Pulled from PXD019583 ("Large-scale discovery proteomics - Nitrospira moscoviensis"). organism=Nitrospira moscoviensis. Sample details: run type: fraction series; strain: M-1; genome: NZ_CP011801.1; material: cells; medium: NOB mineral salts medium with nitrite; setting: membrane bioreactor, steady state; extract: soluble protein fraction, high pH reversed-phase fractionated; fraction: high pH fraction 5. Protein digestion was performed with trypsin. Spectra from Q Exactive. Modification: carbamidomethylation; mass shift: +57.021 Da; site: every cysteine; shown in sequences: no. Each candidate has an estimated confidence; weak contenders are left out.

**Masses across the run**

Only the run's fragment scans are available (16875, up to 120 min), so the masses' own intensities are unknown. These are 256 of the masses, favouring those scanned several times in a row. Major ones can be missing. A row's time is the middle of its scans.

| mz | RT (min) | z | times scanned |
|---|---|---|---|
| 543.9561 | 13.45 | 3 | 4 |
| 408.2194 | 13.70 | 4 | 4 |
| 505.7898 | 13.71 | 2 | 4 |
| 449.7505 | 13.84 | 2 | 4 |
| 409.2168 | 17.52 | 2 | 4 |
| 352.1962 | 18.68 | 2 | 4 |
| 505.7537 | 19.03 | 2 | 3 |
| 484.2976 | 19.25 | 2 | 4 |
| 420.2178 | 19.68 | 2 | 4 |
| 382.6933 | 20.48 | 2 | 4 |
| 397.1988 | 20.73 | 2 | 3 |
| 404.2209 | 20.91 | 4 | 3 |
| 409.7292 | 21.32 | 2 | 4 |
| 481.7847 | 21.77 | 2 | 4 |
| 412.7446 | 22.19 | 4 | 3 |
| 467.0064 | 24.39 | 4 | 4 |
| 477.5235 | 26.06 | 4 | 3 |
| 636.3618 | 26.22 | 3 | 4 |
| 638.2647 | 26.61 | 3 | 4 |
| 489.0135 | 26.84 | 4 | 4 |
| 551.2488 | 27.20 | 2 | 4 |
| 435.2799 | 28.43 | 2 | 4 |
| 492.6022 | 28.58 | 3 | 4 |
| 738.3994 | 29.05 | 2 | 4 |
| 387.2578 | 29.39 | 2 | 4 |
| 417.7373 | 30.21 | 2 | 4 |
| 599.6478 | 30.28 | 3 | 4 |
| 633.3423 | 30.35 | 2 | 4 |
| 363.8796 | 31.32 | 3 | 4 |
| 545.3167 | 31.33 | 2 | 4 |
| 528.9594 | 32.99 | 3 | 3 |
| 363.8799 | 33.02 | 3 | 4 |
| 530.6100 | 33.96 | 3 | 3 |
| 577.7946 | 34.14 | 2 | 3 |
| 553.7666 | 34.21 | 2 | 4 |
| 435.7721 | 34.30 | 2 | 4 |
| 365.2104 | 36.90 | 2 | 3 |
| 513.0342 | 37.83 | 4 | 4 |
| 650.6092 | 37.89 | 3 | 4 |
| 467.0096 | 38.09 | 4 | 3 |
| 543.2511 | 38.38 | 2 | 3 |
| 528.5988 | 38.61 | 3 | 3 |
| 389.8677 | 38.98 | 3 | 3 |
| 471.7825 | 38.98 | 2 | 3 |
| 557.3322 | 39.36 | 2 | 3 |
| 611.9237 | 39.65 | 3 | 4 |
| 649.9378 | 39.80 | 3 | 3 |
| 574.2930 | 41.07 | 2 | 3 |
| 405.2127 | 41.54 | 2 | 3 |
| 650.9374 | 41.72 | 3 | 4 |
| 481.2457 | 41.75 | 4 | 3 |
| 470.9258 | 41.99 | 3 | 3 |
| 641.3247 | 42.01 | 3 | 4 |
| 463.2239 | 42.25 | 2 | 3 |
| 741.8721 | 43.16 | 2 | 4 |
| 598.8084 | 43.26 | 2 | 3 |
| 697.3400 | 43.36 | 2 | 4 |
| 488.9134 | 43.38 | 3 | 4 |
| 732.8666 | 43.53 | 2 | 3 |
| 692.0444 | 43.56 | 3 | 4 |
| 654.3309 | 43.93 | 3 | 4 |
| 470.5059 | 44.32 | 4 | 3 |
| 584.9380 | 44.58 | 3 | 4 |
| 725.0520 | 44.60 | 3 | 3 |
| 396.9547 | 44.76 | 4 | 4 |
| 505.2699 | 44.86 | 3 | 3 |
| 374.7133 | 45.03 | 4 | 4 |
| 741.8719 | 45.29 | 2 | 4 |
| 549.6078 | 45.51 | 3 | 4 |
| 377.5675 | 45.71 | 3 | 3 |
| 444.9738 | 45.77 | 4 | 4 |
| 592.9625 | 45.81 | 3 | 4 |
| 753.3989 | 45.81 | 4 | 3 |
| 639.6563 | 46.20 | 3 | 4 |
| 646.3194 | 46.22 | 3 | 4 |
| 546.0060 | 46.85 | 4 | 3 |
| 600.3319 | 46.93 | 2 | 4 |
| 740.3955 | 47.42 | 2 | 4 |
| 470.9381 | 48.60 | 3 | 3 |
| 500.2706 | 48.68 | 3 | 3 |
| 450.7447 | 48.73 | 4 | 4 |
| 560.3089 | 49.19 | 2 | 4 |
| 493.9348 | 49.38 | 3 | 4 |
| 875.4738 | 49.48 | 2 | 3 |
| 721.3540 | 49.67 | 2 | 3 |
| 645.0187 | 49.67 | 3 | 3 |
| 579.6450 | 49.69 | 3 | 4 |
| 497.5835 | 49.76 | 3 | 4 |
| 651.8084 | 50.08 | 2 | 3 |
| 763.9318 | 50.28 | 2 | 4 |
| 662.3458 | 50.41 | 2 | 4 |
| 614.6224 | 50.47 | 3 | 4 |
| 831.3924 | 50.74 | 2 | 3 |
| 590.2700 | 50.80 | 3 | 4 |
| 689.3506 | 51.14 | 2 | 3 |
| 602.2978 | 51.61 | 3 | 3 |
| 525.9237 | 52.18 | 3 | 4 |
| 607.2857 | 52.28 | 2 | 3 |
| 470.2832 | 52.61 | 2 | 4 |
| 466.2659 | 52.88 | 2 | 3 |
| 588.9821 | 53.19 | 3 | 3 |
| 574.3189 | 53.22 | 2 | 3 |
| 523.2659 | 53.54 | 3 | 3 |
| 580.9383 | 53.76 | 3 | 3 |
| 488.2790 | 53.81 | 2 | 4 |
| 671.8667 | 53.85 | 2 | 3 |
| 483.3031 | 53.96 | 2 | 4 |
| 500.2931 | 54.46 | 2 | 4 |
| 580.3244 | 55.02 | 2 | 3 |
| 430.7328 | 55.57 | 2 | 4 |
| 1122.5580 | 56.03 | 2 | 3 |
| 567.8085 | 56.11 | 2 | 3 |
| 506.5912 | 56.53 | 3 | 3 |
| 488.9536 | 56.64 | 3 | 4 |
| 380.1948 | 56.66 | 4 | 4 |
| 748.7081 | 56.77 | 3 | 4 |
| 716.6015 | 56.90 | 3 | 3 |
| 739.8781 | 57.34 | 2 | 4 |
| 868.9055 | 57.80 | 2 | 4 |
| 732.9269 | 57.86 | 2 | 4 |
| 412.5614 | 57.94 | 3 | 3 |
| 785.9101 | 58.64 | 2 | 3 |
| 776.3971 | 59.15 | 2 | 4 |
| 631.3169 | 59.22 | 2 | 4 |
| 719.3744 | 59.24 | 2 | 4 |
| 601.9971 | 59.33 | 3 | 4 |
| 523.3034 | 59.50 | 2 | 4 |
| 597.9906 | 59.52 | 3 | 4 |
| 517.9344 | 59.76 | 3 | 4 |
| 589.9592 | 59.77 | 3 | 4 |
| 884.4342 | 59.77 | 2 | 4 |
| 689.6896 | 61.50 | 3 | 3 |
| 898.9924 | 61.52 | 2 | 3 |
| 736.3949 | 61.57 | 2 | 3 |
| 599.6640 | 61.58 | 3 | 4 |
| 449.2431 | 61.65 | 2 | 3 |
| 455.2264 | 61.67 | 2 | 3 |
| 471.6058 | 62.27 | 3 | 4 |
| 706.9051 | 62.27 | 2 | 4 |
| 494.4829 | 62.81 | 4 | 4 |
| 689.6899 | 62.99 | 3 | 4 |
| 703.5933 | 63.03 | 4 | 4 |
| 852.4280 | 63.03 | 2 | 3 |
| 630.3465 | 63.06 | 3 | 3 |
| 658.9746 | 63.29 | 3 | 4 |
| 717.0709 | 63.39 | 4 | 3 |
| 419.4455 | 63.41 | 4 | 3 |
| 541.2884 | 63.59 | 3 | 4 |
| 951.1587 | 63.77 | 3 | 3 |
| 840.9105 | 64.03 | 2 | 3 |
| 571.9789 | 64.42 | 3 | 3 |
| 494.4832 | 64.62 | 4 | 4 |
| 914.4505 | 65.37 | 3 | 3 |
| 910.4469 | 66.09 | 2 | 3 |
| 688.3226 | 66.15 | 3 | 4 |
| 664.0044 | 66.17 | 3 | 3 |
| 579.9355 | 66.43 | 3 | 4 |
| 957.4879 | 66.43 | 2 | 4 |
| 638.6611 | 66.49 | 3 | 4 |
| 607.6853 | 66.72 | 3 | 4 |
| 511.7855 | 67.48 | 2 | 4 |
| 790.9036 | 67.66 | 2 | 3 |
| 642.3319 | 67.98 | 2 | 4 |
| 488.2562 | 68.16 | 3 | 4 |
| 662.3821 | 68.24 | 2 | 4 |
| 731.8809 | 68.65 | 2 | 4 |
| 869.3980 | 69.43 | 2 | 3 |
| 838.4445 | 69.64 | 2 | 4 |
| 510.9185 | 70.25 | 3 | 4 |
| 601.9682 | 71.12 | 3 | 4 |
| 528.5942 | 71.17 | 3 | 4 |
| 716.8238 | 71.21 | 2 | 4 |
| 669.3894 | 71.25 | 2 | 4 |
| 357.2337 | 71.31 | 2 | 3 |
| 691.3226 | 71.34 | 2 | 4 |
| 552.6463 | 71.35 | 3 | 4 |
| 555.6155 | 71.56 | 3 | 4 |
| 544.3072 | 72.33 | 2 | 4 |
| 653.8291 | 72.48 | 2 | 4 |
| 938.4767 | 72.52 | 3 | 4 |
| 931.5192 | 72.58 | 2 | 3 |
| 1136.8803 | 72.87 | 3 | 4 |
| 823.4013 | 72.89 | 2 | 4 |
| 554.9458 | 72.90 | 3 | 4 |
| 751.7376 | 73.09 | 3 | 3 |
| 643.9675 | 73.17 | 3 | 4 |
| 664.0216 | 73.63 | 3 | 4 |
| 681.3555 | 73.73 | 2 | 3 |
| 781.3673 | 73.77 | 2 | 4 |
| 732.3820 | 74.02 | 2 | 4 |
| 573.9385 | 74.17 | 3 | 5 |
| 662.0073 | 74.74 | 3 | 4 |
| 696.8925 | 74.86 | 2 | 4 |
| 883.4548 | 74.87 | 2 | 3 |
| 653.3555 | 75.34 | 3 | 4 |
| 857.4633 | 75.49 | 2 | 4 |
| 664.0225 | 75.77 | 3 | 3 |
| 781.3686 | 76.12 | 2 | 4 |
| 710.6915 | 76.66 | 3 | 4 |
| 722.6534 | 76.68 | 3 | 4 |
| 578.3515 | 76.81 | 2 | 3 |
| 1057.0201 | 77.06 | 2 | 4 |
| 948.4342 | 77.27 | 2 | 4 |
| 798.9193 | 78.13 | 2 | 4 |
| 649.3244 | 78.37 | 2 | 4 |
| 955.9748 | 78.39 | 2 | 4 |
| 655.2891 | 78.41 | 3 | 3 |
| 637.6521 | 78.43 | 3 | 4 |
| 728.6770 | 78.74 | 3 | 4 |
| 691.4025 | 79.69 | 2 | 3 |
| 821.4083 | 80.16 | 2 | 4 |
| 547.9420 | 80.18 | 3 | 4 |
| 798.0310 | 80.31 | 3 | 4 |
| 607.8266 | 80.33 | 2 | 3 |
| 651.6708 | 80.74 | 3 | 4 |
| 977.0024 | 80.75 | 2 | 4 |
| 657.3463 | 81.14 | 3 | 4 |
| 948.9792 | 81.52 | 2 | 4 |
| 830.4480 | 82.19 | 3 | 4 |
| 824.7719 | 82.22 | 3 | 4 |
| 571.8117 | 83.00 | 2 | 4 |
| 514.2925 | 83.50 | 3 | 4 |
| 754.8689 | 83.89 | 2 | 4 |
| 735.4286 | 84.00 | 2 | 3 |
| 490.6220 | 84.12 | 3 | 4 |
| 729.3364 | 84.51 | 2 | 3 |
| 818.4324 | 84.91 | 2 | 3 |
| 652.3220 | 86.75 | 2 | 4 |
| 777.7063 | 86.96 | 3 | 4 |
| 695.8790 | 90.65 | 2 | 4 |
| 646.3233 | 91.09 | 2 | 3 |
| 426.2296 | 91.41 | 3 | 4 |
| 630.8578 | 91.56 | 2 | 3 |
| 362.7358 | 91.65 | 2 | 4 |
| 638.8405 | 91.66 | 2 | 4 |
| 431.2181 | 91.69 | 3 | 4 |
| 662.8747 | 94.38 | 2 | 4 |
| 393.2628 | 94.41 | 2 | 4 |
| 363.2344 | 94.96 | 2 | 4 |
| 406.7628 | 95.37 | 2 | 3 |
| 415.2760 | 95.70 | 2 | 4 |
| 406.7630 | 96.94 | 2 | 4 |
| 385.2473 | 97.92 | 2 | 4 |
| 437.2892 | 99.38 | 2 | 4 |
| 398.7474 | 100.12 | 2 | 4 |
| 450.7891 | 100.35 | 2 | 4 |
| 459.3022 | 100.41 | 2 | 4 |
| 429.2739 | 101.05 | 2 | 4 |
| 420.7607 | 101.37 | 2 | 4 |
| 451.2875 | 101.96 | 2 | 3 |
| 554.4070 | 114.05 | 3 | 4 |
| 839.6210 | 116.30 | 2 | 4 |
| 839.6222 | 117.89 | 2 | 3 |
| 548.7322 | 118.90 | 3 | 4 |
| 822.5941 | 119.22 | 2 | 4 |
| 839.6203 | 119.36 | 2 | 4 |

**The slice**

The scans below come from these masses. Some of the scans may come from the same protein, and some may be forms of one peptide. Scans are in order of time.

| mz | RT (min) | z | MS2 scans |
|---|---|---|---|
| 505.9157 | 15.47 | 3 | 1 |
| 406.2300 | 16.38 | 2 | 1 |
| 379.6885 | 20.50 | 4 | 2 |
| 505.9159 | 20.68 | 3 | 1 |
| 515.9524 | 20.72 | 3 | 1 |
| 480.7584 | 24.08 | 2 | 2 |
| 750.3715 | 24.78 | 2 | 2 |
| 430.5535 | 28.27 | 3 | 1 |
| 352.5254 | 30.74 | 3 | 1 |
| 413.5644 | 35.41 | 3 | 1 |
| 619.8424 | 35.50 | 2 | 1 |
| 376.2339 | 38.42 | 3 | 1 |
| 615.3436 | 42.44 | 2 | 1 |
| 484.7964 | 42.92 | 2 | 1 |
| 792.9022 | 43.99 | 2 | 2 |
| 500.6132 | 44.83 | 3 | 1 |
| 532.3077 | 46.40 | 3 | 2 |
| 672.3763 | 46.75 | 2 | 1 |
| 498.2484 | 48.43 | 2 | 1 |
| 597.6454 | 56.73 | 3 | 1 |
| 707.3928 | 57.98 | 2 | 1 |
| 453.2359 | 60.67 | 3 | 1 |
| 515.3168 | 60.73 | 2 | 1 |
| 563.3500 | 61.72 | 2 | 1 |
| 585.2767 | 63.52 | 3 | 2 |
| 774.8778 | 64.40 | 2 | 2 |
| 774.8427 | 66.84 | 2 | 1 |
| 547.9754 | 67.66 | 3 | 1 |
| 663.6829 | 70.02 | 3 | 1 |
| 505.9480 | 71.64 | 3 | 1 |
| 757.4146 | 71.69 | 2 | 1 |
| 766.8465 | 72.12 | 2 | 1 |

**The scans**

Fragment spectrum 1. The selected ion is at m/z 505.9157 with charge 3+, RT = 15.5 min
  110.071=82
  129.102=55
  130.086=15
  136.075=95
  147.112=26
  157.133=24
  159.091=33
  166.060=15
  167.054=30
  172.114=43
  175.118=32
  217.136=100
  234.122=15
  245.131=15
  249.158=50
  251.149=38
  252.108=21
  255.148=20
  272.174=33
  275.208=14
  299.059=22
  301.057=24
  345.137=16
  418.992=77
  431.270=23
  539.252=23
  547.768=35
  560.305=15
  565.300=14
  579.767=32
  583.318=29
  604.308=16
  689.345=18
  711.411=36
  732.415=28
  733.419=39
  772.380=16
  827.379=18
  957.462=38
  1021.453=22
Leading candidate: MLLHNAM[Oxidation]EEQKR, high, 99%
From: Uncharacterized protein (NITMOv2_4613, A0A0K2GJ68)
Interpreted peaks: immonium H at 110.071, y1 at 175.118, a2 at 217.136, b2 at 245.131, y3 at 431.270, y9-CH4SO++ at 547.768, y4 at 560.305, y9++ at 579.767, y5 at 689.345, b7 at 827.379, y8-CH4SO at 957.462, y8 at 1021.453

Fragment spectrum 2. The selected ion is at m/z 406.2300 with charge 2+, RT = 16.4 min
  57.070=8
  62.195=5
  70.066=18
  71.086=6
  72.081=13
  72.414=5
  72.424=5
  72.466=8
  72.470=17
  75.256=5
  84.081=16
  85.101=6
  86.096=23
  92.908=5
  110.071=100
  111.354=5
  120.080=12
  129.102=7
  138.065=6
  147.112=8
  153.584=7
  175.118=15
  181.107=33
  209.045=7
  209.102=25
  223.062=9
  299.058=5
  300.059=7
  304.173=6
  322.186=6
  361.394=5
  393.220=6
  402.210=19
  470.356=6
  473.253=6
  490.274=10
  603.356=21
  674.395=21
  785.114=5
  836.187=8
Leading candidate: HAIAPFR, high, 99%
From: DUF1499 domain-containing protein (NITMOv2_0587, A0A0K2G7U0)
Interpreted peaks: immonium P at 70.066, immonium L/I at 86.096, immonium H at 110.071, immonium F at 120.080, y1 at 175.118, a2 at 181.107, b2 at 209.102, b3-H2O at 304.173, b3 at 322.186, b4 at 393.220, y3-NH3 at 402.210, y4-NH3 at 473.253, b5 at 490.274, y5 at 603.356, y6 at 674.395

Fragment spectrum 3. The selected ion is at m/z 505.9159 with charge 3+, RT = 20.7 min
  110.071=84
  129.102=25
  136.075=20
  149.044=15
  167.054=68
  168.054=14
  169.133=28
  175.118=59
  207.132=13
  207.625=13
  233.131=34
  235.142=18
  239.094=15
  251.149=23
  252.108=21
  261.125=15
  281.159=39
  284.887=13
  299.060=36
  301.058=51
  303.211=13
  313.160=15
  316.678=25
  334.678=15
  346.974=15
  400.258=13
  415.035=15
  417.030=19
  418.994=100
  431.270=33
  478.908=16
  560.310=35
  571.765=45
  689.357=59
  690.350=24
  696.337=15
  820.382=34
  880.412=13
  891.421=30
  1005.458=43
Same precursor as scan 1, but 5 min later. A modification may sit on another residue here, which would move the fragments between the two sites. The peaks in common include that scan's y1, y3, y4 and y5.
Leading candidate: M[Oxidation]LLHNAMEEQKR, high, 99%
From: Uncharacterized protein (NITMOv2_4613, A0A0K2GJ68)
Interpreted peaks: immonium H at 110.071, y1 at 175.118, y3-NH3++ at 207.625, a2 at 233.131, internal LH at 251.149, internal HN at 252.108, b2 at 261.125, y2 at 303.211, b5++ at 313.160, y3 at 431.270, y4 at 560.310, y9++ at 571.765, y5 at 689.357, b6 at 696.337, y6 at 820.382, y7 at 891.421, y8 at 1005.458

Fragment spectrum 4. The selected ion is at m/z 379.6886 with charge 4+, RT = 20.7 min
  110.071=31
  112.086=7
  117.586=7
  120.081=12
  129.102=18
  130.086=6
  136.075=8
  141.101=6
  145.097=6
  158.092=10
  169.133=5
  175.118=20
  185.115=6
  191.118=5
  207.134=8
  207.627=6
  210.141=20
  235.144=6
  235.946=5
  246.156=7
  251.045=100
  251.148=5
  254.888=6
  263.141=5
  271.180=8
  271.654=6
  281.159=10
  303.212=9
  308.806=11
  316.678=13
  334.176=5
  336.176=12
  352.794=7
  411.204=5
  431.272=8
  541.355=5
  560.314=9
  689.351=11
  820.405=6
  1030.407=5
The same neutral mass as scan 1, in a different charge state, but 5 min later. The peaks in common include scan 1's y1, y3, y4 and y5.
Leading candidate: MLLHNAM[Oxidation]EEQKR, low, 50%; else M[Oxidation]LLHNAMEEQKR, low, 40%
The doubt is over which residue is modified.
From: Uncharacterized protein (NITMOv2_4613, A0A0K2GJ68)
Interpreted peaks (top candidate): immonium H at 110.071, immonium R-NH3 at 112.086, y1-NH3 at 158.092, y1 at 175.118, y3-NH3++ at 207.627, y4-H2O++ at 271.654, y2 at 303.212, y5-H2O++ at 336.176, y3 at 431.272, y4 at 560.314, y5 at 689.351

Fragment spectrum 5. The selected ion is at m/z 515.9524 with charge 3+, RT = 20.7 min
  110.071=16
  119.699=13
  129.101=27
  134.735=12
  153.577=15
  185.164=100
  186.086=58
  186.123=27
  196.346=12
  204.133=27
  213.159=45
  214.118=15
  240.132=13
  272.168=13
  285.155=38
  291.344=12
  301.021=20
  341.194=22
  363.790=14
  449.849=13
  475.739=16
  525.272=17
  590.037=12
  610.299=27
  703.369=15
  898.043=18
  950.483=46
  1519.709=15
Leading candidate: VLANVVSSQHAVHGK, fairly high, 90%
From: tRNA N6-adenosine threonylcarbamoyltransferase (gcp, A0A0K2GC22)
Interpreted peaks: immonium H at 110.071, y1-H2O at 129.101, a2 at 185.164, internal AN at 186.086, y2-H2O at 186.123, y2 at 204.133, b2 at 213.159, internal NV at 214.118, internal ANV at 285.155, y3 at 341.194, y9++ at 475.739, y10++ at 525.272, y9 at 950.483

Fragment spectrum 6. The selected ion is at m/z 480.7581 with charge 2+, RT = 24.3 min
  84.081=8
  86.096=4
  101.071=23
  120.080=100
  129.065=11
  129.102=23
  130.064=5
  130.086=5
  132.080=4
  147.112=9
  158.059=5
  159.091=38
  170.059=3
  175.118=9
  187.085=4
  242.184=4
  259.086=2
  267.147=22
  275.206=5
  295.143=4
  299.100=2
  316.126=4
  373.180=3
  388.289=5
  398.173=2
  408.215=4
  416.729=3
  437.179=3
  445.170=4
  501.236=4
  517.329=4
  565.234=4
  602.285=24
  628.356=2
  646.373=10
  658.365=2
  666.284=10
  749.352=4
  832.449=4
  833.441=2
Leading candidate: GAWEELKK, high, 99%
From: Uncharacterized protein (NITMOv2_4475, A0A0K2GIZ3)
Interpreted peaks: immonium K-NH3 at 84.081, immonium L/I at 86.096, a2 at 101.071, b2 at 129.065, y1-H2O at 129.102, y1-NH3 at 130.086, y1 at 147.112, immonium W at 159.091, y2 at 275.206, y3 at 388.289, y6-NH3++ at 408.215, y6++ at 416.729, internal WEE at 445.170, y4 at 517.329, y5-H2O at 628.356, y5 at 646.373, y6 at 832.449

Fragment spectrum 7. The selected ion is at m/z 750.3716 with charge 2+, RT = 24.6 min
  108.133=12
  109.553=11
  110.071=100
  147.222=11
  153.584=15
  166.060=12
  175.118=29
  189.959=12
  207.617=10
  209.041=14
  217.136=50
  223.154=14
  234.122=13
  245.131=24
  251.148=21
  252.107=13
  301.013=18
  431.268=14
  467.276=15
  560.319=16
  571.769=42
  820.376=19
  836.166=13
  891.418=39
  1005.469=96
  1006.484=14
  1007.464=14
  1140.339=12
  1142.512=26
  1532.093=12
Against scan 1, the neutral mass is about 16.00 Da lighter. Recurring here: scan 1's b2, y1 and y3. Moved by the same mass, divided by the ion's charge: that scan's y8 to 1005.469, y9++ to 571.769.
Leading candidate: MLLHNAMEEQKR, high, 99%
From: Uncharacterized protein (NITMOv2_4613, A0A0K2GJ68)
Interpreted peaks: immonium H at 110.071, y1 at 175.118, a2 at 217.136, internal LH-CO at 223.154, b2 at 245.131, internal LH at 251.148, internal HN at 252.107, y3 at 431.268, y4 at 560.319, y9++ at 571.769, y7 at 891.418, y8 at 1005.469, y9 at 1142.512

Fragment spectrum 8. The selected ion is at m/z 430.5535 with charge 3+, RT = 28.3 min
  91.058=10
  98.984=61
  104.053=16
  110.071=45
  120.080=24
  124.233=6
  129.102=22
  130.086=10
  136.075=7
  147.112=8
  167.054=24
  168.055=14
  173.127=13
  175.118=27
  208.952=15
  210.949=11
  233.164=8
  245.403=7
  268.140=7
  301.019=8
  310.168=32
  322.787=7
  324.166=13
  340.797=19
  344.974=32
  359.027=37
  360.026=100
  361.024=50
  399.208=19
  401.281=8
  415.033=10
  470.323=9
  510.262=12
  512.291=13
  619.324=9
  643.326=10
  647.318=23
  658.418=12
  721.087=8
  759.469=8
Leading candidate: [Gln->pyro-Glu]-QRLEHMLHSR, high, 99%
From: Endonuclease MutS2 (mutS, A0A0K2GA17)
Interpreted peaks: immonium M at 104.053, immonium H at 110.071, y1 at 175.118, b2 at 268.140, b5++ at 324.166, y3 at 399.208, b4 at 510.262, y4 at 512.291, a5 at 619.324, y5 at 643.326, b5 at 647.318

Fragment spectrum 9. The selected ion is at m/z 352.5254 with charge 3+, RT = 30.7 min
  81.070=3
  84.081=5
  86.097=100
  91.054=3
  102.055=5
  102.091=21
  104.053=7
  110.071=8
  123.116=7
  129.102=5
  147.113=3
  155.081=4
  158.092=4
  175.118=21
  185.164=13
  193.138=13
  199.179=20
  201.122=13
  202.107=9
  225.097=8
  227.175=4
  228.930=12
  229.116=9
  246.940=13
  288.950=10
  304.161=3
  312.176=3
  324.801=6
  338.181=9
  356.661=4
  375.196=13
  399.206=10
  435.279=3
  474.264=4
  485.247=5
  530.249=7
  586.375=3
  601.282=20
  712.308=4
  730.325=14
Leading candidate: LLVEAMSHR, high, 99%
From: Epimerase family protein YfcH (NITMOv2_0139, A0A0K2G6U5)
Interpreted peaks: immonium L/I at 86.097, immonium E at 102.055, immonium M at 104.053, immonium H at 110.071, y1-NH3 at 158.092, y1 at 175.118, a2 at 199.179, internal VE-CO at 201.122, internal SH at 225.097, b2 at 227.175, internal VE at 229.116, y2 at 312.176, y6-H2O++ at 356.661, y3 at 399.206, y4 at 530.249, y5 at 601.282, y6-H2O at 712.308, y6 at 730.325

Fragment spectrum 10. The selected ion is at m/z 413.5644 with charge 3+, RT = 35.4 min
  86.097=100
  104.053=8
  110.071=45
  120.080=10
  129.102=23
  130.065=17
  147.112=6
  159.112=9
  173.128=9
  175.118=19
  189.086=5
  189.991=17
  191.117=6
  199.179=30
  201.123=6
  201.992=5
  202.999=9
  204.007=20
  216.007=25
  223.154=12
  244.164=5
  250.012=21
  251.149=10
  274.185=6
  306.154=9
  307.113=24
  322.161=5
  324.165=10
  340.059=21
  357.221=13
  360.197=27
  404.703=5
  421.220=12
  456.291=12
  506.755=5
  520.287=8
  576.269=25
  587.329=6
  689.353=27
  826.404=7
Leading candidate: LISVHLTDGQR, high, 99%
From: DNA gyrase subunit A (gyrA, A0A0K2G694)
Interpreted peaks: immonium L/I at 86.097, immonium H at 110.071, internal IS-CO at 173.128, y1 at 175.118, a2 at 199.179, internal IS at 201.123, internal HL-CO at 223.154, internal HL at 251.149, internal SVH-H2O at 306.154, internal SVH at 324.165, y3 at 360.197, y7-H2O++ at 404.703, y9++ at 506.755, y5 at 576.269, y6 at 689.353, y7 at 826.404

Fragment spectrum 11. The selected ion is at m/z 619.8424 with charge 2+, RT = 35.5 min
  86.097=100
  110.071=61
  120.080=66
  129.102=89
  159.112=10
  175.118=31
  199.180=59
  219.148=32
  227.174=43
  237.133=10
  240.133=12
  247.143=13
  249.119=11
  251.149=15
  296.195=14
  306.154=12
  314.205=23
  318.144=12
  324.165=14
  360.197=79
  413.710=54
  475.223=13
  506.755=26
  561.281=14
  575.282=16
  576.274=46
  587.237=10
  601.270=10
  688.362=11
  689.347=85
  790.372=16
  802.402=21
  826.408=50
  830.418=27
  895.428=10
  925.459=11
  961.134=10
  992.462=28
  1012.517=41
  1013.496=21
Same neutral mass as scan 10, in a different charge state and at about the same time. Shared peaks include that scan's y1, y3, y5, y6, y7 and y9++.
Leading candidate: LISVHLTDGQR, high, 99%
From: DNA gyrase subunit A (gyrA, A0A0K2G694)
Interpreted peaks: immonium L/I at 86.097, immonium H at 110.071, y1 at 175.118, a2 at 199.180, b2 at 227.174, internal VH at 237.133, internal HL at 251.149, b3-H2O at 296.195, internal SVH-H2O at 306.154, b3 at 314.205, internal SVH at 324.165, y3 at 360.197, y7++ at 413.710, y4 at 475.223, y9++ at 506.755, y5 at 576.274, y6 at 689.347, y7 at 826.408, y9 at 1012.517

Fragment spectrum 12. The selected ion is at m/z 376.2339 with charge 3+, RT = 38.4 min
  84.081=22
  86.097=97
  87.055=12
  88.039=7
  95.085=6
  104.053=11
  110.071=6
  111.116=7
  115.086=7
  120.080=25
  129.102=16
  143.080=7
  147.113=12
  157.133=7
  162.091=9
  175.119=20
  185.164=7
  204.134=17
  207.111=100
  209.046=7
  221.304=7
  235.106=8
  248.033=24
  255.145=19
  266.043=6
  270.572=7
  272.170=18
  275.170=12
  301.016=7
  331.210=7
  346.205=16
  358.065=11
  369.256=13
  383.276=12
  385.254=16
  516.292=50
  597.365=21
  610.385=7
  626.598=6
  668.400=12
Leading candidate: RVILDAIAAGK, high, 99%
From: Homoserine dehydrogenase (hom, A0A0K2GJN8)
Interpreted peaks: immonium K-NH3 at 84.081, immonium L/I at 86.097, immonium D at 88.039, b2-NH3++ at 120.080, y1-H2O at 129.102, y1 at 147.113, y2 at 204.134, y3 at 275.170, y4 at 346.205, b3 at 369.256, b5 at 597.365, b6 at 668.400

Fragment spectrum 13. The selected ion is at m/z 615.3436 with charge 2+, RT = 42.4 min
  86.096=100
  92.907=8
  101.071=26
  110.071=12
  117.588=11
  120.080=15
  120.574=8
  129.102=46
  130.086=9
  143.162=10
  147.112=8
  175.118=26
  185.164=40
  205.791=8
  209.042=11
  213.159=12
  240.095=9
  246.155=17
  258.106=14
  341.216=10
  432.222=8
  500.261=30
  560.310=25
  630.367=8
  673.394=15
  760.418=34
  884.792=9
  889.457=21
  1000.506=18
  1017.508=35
Leading candidate: IVQESLSNIAR, high, 99%
From: Oxygen sensor histidine kinase NreB (NITMOv2_4018, A0A0K2GII0)
Interpreted peaks: immonium L/I at 86.096, immonium Q at 101.071, y1 at 175.118, a2 at 185.164, b2 at 213.159, internal QE-H2O at 240.095, y2 at 246.155, internal QE at 258.106, b3 at 341.216, y9-H2O++ at 500.261, y5 at 560.310, y6 at 673.394, y7 at 760.418, y8 at 889.457, y9-NH3 at 1000.506

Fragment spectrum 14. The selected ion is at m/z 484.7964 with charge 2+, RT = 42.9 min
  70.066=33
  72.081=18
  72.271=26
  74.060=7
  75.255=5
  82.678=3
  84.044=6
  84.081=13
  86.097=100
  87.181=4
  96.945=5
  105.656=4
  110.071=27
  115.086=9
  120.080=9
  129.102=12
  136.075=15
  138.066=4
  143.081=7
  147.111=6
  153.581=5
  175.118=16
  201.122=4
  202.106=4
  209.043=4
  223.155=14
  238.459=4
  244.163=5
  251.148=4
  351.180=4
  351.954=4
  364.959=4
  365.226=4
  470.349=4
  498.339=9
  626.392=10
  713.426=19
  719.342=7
Leading candidate: AALSGAPLLR, high, 99%
From: Endonuclease MutS2 (mutS, A0A0K2GA17)
Interpreted peaks: immonium P at 70.066, immonium L/I at 86.097, a2 at 115.086, b2 at 143.081, y1 at 175.118, internal LS at 201.122, y4 at 498.339, y6 at 626.392, y7 at 713.426

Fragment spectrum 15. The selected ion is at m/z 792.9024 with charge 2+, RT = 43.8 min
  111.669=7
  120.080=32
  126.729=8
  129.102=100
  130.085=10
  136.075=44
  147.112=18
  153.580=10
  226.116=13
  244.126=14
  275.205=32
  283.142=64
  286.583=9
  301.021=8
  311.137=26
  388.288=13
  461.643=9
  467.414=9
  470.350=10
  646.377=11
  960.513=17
Relative to scan 6, the neutral mass is about 624.29 Da heavier. Recurring here: that scan's y1, y2, y3 and y5.
Leading candidate: FYADKGAWEELKK, high, 99%
From: Uncharacterized protein (NITMOv2_4475, A0A0K2GIZ3)
Interpreted peaks: immonium F at 120.080, y1-H2O at 129.102, y1-NH3 at 130.085, immonium Y at 136.075, y1 at 147.112, internal DK at 244.126, y2 at 275.205, a2 at 283.142, b2 at 311.137, y3 at 388.288, y5 at 646.377, y8 at 960.513

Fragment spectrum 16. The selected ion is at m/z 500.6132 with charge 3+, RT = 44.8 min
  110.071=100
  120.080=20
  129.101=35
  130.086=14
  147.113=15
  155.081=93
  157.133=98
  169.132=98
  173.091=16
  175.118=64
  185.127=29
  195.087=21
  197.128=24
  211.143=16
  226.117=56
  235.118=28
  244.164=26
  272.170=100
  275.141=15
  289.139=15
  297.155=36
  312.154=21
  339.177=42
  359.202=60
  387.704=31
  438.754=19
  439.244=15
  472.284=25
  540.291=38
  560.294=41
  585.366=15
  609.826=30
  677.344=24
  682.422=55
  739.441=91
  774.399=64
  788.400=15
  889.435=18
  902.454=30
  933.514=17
Leading candidate: AIPVDAGHGPILPSR, high, 99%
From: Phosphate-binding protein (sphX, A0A0K2GJR8)
Interpreted peaks: immonium H at 110.071, internal GP at 155.081, a2 at 157.133, internal PV-CO at 169.132, y1 at 175.118, b2 at 185.127, internal GH at 195.087, internal PV at 197.128, internal IP at 211.143, internal PVD at 312.154, y3 at 359.202, y8++ at 438.754, y4 at 472.284, y11++ at 560.294, y5 at 585.366, y12++ at 609.826, y6 at 682.422, y7 at 739.441, y9 at 933.514

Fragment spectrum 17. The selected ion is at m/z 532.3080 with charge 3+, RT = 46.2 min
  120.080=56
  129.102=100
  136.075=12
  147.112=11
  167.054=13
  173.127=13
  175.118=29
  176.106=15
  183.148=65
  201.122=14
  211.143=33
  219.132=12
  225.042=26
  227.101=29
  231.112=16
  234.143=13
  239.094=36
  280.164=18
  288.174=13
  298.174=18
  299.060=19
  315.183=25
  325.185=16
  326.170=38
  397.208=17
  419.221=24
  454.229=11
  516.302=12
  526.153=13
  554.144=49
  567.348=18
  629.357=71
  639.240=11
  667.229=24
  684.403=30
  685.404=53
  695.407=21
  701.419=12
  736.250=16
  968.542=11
Leading candidate: KLPEVAGAQGKPLSIS, fairly high, 90%
From: Uncharacterized protein (NITMOv2_4475, A0A0K2GIZ3)
Interpreted peaks: y2-H2O at 201.122, y2 at 219.132, y5 at 516.302, b5 at 567.348, b7 at 695.407, y7 at 701.419

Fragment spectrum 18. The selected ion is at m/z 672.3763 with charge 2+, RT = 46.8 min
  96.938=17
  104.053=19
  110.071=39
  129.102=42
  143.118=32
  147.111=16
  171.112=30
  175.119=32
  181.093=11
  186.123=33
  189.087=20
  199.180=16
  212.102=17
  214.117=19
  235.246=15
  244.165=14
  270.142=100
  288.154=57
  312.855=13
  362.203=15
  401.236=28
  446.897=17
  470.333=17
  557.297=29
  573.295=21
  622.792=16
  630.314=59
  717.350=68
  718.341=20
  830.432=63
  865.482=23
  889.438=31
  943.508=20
Leading candidate: TSVLIISGPNTGGK, high, 99%
From: Endonuclease MutS2 (mutS, A0A0K2GA17)
Interpreted peaks: y1-H2O at 129.102, y1 at 147.111, y2-H2O at 186.123, b2 at 189.087, internal PN at 212.102, b3-H2O at 270.142, b3 at 288.154, y4 at 362.203, b4 at 401.236, y6 at 573.295, y7 at 630.314, y8 at 717.350, y9 at 830.432, y10 at 943.508

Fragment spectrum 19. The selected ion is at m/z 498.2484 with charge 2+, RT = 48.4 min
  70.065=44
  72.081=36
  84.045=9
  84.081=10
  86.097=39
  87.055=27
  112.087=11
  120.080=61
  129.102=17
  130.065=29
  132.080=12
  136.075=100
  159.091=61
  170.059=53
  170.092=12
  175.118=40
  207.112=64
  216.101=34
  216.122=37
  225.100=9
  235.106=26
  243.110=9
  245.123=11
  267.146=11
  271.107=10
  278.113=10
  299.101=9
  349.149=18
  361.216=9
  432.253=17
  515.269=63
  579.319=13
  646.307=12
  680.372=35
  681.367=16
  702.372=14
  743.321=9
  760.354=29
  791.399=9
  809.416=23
Leading candidate: WETFAVSR, high, 99%
From: Aminopeptidase (NITMOv2_0271, A0A0K2G701)
Interpreted peaks: immonium V at 72.081, immonium E-H2O at 84.045, immonium R-NH3 at 112.087, immonium F at 120.080, immonium W at 159.091, y1 at 175.118, y2-NH3 at 245.123, y3 at 361.216, y4 at 432.253, y5 at 579.319, y6 at 680.372, y7-H2O at 791.399, y7 at 809.416
Further peaks fit a co-eluting peptide: AYNMPGWR [z=2] - b2 at 235.106, b3 at 349.149, y4 at 515.269, y5 at 646.307, y6 at 760.354

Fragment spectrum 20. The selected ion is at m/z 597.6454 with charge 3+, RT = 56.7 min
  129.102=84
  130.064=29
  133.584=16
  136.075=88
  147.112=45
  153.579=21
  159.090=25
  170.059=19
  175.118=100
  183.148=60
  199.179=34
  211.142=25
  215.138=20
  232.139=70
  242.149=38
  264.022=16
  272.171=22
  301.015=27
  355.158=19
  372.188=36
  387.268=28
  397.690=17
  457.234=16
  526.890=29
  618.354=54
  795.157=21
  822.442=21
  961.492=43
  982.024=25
Leading candidate: none found

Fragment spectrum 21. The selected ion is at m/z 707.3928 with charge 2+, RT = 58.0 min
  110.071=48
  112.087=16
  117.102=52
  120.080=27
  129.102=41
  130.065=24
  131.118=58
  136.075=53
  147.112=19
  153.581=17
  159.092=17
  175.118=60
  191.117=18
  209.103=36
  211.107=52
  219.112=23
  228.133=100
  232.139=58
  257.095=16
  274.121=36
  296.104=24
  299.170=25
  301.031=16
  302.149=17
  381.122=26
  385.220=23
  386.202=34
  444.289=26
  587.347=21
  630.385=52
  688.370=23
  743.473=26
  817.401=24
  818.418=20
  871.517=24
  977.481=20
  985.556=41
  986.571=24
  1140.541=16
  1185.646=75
Leading candidate: unassigned

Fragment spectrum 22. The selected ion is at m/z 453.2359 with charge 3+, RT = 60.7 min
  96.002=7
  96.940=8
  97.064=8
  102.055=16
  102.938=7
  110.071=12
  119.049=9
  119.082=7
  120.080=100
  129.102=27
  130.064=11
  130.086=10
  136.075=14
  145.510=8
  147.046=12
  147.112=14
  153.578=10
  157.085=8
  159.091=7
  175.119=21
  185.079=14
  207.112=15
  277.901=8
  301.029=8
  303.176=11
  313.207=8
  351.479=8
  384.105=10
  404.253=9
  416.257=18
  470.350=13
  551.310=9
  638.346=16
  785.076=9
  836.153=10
Leading candidate: KSDLEFSFSGLK, fairly high, 90%
From: tRNA N6-adenosine threonylcarbamoyltransferase (gcp, A0A0K2GC22)
Interpreted peaks: immonium E at 102.055, immonium F at 120.080, y1-H2O at 129.102, y1-NH3 at 130.086, y1 at 147.112, y4 at 404.253, y5 at 551.310, y6 at 638.346

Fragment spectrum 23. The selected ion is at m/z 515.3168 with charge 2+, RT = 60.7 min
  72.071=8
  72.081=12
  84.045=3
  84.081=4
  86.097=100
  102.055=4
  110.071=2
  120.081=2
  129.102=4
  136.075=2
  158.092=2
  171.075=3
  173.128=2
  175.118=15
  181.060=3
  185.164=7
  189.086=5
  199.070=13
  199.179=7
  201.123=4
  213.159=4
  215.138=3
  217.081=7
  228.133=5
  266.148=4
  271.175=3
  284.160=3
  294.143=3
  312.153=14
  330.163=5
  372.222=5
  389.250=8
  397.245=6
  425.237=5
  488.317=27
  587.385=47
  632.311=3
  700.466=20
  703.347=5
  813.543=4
Leading candidate: ESLIVVTLR, high, 99%
From: Putative Regulatory protein, FmdB family (NITMOv2_3832, A0A0K2GH04)
Interpreted peaks: immonium V at 72.081, immonium E-H2O at 84.045, immonium L/I at 86.097, a1 at 102.055, y1-NH3 at 158.092, internal SL-CO at 173.128, y1 at 175.118, internal IV-CO at 185.164, a2 at 189.086, b2-H2O at 199.070, internal SL at 201.123, internal IV at 213.159, internal TL at 215.138, b2 at 217.081, y2-NH3 at 271.175, b3-H2O at 312.153, b3 at 330.163, y3-NH3 at 372.222, y3 at 389.250, b4-H2O at 425.237, y4 at 488.317, y5 at 587.385, y6 at 700.466, y7 at 813.543

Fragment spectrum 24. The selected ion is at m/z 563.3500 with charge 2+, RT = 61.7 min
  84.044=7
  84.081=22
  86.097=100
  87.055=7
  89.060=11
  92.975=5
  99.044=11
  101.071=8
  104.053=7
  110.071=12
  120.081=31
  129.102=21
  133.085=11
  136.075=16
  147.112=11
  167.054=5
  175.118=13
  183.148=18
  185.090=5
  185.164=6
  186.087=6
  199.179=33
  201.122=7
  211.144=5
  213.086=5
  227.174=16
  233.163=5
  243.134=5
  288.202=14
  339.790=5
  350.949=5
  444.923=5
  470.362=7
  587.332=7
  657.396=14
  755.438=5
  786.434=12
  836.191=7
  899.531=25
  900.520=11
Leading candidate: ILLENAALIR, high, 99%
From: Homoserine dehydrogenase (hom, A0A0K2GJN8)
Interpreted peaks: immonium E-H2O at 84.044, immonium L/I at 86.097, immonium N at 87.055, y1 at 175.118, internal NA at 186.087, a2 at 199.179, b2 at 227.174, internal LE at 243.134, y2 at 288.202, y6 at 657.396, y7 at 786.434, y8 at 899.531

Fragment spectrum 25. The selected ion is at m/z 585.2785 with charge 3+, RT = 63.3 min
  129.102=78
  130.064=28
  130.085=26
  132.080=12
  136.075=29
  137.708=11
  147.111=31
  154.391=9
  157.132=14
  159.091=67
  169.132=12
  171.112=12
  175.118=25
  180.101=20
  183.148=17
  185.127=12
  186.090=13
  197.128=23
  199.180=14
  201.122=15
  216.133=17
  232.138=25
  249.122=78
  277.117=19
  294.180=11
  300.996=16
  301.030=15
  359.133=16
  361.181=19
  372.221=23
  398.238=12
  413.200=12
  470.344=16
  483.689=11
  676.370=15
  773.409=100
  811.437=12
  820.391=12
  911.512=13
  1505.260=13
Leading candidate: FEWGDMSKPTTLQ[Deamidated]GR, medium, 80%; else another sequence or form, very low, 20%
From: Uncharacterized protein (NITMOv2_4475, A0A0K2GIZ3), if the peptide is right
Interpreted peaks: immonium W at 159.091, y1 at 175.118, y2 at 232.138, a2 at 249.122, b2 at 277.117, internal WGD at 359.133, y3 at 361.181, y7 at 773.409

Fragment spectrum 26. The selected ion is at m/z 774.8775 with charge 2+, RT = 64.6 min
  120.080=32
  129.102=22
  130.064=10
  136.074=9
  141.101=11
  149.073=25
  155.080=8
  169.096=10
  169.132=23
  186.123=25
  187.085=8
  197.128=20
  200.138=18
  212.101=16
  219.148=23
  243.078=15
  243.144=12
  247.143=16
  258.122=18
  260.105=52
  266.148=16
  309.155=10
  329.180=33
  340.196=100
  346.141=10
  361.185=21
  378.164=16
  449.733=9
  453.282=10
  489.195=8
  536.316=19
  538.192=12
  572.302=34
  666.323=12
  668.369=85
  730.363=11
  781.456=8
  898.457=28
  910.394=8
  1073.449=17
Leading candidate: MQYDVMIPGGKPVGG, fairly high, 90%
From: Uncharacterized protein (NITMOv2_4475, A0A0K2GIZ3)
Interpreted peaks: immonium Y at 136.074, internal PGG at 212.101, b2-NH3 at 243.078, internal GGK at 243.144, b2 at 260.105, y4 at 329.180, internal PGGK at 340.196, internal DVM at 346.141, internal YDV at 378.164, internal PGGKPV at 536.316, b4 at 538.192, y8 at 668.369, y9 at 781.456

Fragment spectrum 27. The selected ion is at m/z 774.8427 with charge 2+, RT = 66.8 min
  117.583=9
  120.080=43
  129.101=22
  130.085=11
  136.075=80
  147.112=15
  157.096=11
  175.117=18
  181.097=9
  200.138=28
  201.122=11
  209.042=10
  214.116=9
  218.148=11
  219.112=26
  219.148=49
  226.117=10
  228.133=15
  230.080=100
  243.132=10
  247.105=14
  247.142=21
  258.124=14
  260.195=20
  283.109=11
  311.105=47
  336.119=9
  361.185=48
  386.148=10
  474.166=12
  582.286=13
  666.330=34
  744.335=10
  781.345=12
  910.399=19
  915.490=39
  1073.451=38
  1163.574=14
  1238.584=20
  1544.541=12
Leading candidate: YM[Oxidation]YCPQGMLELK, fairly high, 90%
From: RNA polymerase, sigma-54 (Sigma N) factor (rpoN, A0A0K2G9L8)
Interpreted peaks: y1-H2O at 129.101, y1-NH3 at 130.085, immonium Y at 136.075, y1 at 147.112, b2-CH4SO at 247.105, y2 at 260.195, a2 at 283.109, b2 at 311.105, internal CPQ at 386.148, b3 at 474.166, y8 at 915.490, y10 at 1238.584

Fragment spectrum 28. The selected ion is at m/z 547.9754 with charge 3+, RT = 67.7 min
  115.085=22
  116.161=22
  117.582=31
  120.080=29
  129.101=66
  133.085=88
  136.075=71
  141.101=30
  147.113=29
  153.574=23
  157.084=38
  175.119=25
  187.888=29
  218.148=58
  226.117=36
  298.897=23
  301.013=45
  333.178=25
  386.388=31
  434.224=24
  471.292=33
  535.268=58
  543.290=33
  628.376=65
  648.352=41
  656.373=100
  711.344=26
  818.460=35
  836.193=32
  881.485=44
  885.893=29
Leading candidate: DRGITLPAGLLTTDAK, high, 99%
From: Homoserine dehydrogenase (hom, A0A0K2GJN8)
Interpreted peaks: y1-H2O at 129.101, y1 at 147.113, y2 at 218.148, internal PAG at 226.117, y3 at 333.178, y4 at 434.224, y5 at 535.268, b5 at 543.290, a6 at 628.376, y6 at 648.352, b6 at 656.373, y8 at 818.460, b9 at 881.485

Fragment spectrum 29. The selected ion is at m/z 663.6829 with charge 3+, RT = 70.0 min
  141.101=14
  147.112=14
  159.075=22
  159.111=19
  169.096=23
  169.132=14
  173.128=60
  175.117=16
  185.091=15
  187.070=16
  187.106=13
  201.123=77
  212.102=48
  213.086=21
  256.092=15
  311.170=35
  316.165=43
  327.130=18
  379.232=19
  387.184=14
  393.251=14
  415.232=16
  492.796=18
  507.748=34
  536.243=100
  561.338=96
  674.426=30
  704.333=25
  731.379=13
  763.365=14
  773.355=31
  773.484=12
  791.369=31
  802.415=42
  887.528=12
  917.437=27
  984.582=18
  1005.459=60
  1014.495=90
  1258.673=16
Leading candidate: YRTDPASVDPNVIPAFVK, high, 99%
From: Aminopeptidase (NITMOv2_0271, A0A0K2G701)
Interpreted peaks: y1 at 147.112, internal PNV at 311.170, internal PAF at 316.165, internal DPN at 327.130, b7-H2O++ at 387.184, y3 at 393.251, internal PAFV at 415.232, y9++ at 492.796, b4 at 536.243, y5 at 561.338, y6 at 674.426, b6 at 704.333, a7 at 763.365, b7-H2O at 773.355, y7 at 773.484, b7 at 791.369, y8 at 887.528, y9 at 984.582, b9 at 1005.459

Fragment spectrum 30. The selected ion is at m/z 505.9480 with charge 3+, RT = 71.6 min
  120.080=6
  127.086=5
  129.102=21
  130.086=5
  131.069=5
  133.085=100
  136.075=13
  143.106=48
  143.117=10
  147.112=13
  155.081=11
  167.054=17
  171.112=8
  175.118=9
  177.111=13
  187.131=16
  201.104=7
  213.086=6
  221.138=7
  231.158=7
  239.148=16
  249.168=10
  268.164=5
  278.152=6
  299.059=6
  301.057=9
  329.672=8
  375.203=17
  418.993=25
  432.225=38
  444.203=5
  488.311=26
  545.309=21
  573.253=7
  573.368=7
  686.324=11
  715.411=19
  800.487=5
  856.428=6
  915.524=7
Leading candidate: AEKDELLGILGPMK as its M+2 isotope, high, 99%
From: Group 1 truncated hemoglobin (NITMOv2_1993, A0A0K2GBU2)
Interpreted peaks: y1-H2O at 129.102, y1-NH3 at 130.086, y2-NH3++ at 131.069, y1 at 147.112, internal LGP at 268.164, y2 at 278.152, y3 at 375.203, y4 at 432.225, b4 at 444.203, y5 at 545.309, b5 at 573.253, b6 at 686.324, y7 at 715.411, b8 at 856.428

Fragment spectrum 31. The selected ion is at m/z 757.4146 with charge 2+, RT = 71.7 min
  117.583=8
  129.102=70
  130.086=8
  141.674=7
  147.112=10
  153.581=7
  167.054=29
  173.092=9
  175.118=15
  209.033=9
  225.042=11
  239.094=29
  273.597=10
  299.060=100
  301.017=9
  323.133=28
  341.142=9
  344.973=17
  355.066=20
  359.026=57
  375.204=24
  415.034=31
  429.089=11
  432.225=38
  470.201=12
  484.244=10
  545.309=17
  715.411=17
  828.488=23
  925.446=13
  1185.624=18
Leading candidate: AEKDELLGILGPMK, fairly high, 90%
From: Group 1 truncated hemoglobin (NITMOv2_1993, A0A0K2GBU2)
Interpreted peaks: y1-H2O at 129.102, y1-NH3 at 130.086, y1 at 147.112, a2 at 173.092, y3 at 375.204, y4 at 432.225, y5 at 545.309, y7 at 715.411, y8 at 828.488

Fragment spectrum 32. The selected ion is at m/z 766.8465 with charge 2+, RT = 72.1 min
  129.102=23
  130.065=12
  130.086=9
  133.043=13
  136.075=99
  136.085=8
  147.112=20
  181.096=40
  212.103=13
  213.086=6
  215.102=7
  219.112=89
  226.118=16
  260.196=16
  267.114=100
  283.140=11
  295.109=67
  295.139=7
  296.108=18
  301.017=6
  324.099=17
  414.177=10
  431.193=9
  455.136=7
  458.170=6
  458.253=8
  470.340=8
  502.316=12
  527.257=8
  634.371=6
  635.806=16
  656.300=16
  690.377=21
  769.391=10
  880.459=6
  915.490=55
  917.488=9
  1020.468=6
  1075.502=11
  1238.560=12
Relative to scan 27, the neutral mass is about 15.99 Da lighter. The peaks in common include that scan's y1, y2, y8 and y10. Shifted by that mass: that scan's b2 to 295.109, b3 to 458.170.
Leading candidate: YMYCPQGMLELK, high, 99%
From: RNA polymerase, sigma-54 (Sigma N) factor (rpoN, A0A0K2G9L8)
Interpreted peaks: y1-H2O at 129.102, y1-NH3 at 130.086, immonium C(cam) at 133.043, immonium Y at 136.075, y1 at 147.112, internal PQ at 226.118, y2 at 260.196, a2 at 267.114, internal PQG at 283.140, b2 at 295.109, internal YC at 324.099, internal PQGM at 414.177, internal GMLE at 431.193, internal MYC at 455.136, b3 at 458.170, y8++ at 458.253, y4 at 502.316, internal PQGML at 527.257, internal PQGMLE at 656.300, y6 at 690.377, y8 at 915.490, y9 at 1075.502, y10 at 1238.560

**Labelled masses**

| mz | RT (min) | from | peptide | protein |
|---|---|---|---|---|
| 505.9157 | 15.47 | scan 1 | MLLHNAM[Oxidation]EEQKR | Uncharacterized protein (A0A0K2GJ68) |
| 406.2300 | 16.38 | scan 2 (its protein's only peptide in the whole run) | HAIAPFR | DUF1499 domain-containing protein (A0A0K2G7U0) (rests on one peptide) |
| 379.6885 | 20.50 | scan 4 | MLLHNAM[Oxidation]EEQKR (site uncertain) | Uncharacterized protein (A0A0K2GJ68) |
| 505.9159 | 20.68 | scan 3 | M[Oxidation]LLHNAMEEQKR | Uncharacterized protein (A0A0K2GJ68) |
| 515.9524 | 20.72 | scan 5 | VLANVVSSQHAVHGK | gcp |
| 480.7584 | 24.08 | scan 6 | GAWEELKK | Uncharacterized protein (A0A0K2GIZ3) |
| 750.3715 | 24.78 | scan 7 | MLLHNAMEEQKR | Uncharacterized protein (A0A0K2GJ68) |
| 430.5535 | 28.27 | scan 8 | [Gln->pyro-Glu]-QRLEHMLHSR | mutS |
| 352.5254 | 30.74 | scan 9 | LLVEAMSHR | Epimerase family protein YfcH (A0A0K2G6U5) |
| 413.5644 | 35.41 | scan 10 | LISVHLTDGQR | gyrA |
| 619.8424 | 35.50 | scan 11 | LISVHLTDGQR | gyrA |
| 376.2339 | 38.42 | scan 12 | RVILDAIAAGK | hom |
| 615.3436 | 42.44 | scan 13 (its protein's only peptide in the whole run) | IVQESLSNIAR | Oxygen sensor histidine kinase NreB (A0A0K2GII0) (rests on one peptide) |
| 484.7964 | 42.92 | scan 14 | AALSGAPLLR | mutS |
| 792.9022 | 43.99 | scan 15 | FYADKGAWEELKK | Uncharacterized protein (A0A0K2GIZ3) |
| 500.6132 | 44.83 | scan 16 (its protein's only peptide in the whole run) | AIPVDAGHGPILPSR | sphX (rests on one peptide) |
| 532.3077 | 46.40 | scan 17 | KLPEVAGAQGKPLSIS | Uncharacterized protein (A0A0K2GIZ3) |
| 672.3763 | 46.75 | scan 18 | TSVLIISGPNTGGK | mutS |
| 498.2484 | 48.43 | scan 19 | WETFAVSR | Aminopeptidase (A0A0K2G701) |
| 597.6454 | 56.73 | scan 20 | unknown | - |
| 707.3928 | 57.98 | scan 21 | unknown | - |
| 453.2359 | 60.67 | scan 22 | KSDLEFSFSGLK | gcp |
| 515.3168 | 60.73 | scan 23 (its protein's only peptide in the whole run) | ESLIVVTLR | Putative Regulatory protein, FmdB family (A0A0K2GH04) (rests on one peptide) |
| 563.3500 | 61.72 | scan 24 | ILLENAALIR | hom |
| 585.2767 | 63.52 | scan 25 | FEWGDMSKPTTLQ[Deamidated]GR (uncertain) | Uncharacterized protein (A0A0K2GIZ3), if the peptide is right |
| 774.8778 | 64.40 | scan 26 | MQYDVMIPGGKPVGG | Uncharacterized protein (A0A0K2GIZ3) |
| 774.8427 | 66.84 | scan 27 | YM[Oxidation]YCPQGMLELK | rpoN |
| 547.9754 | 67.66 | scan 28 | DRGITLPAGLLTTDAK | hom |
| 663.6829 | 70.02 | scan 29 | YRTDPASVDPNVIPAFVK | Aminopeptidase (A0A0K2G701) |
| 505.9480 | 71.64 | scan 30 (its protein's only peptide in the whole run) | AEKDELLGILGPMK as its M+2 isotope | Group 1 truncated hemoglobin (A0A0K2GBU2) (rests on one peptide) |
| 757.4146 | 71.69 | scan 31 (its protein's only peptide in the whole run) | AEKDELLGILGPMK | Group 1 truncated hemoglobin (A0A0K2GBU2) (rests on one peptide) |
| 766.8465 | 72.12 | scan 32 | YMYCPQGMLELK | rpoN |

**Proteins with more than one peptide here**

- Scans 5 and 22: 2 peptides of tRNA N6-adenosine threonylcarbamoyltransferase (gcp, A0A0K2GC22). These scans cover residues 36-50 and 216-227 of its 362 residues.
- Scans 6, 15, 17 and 26: 4 peptides of Uncharacterized protein (NITMOv2_4475, A0A0K2GIZ3). These scans cover residues 87-99, 141-156 and 192-206 of its 218 residues. Scan 25 may belong here too.
- Scans 8, 14 and 18: 3 peptides of Endonuclease MutS2 (mutS, A0A0K2GA17). These scans cover residues 180-189, 340-353 and 755-764 of its 809 residues.
- Scans 12, 24 and 28: 3 peptides of Homoserine dehydrogenase (hom, A0A0K2GJN8). These scans cover residues 22-31, 51-66 and 89-99 of its 437 residues.
- Scans 19 and 29: 2 peptides of Aminopeptidase (NITMOv2_0271, A0A0K2G701). These scans cover residues 397-404 and 725-742 of its 901 residues.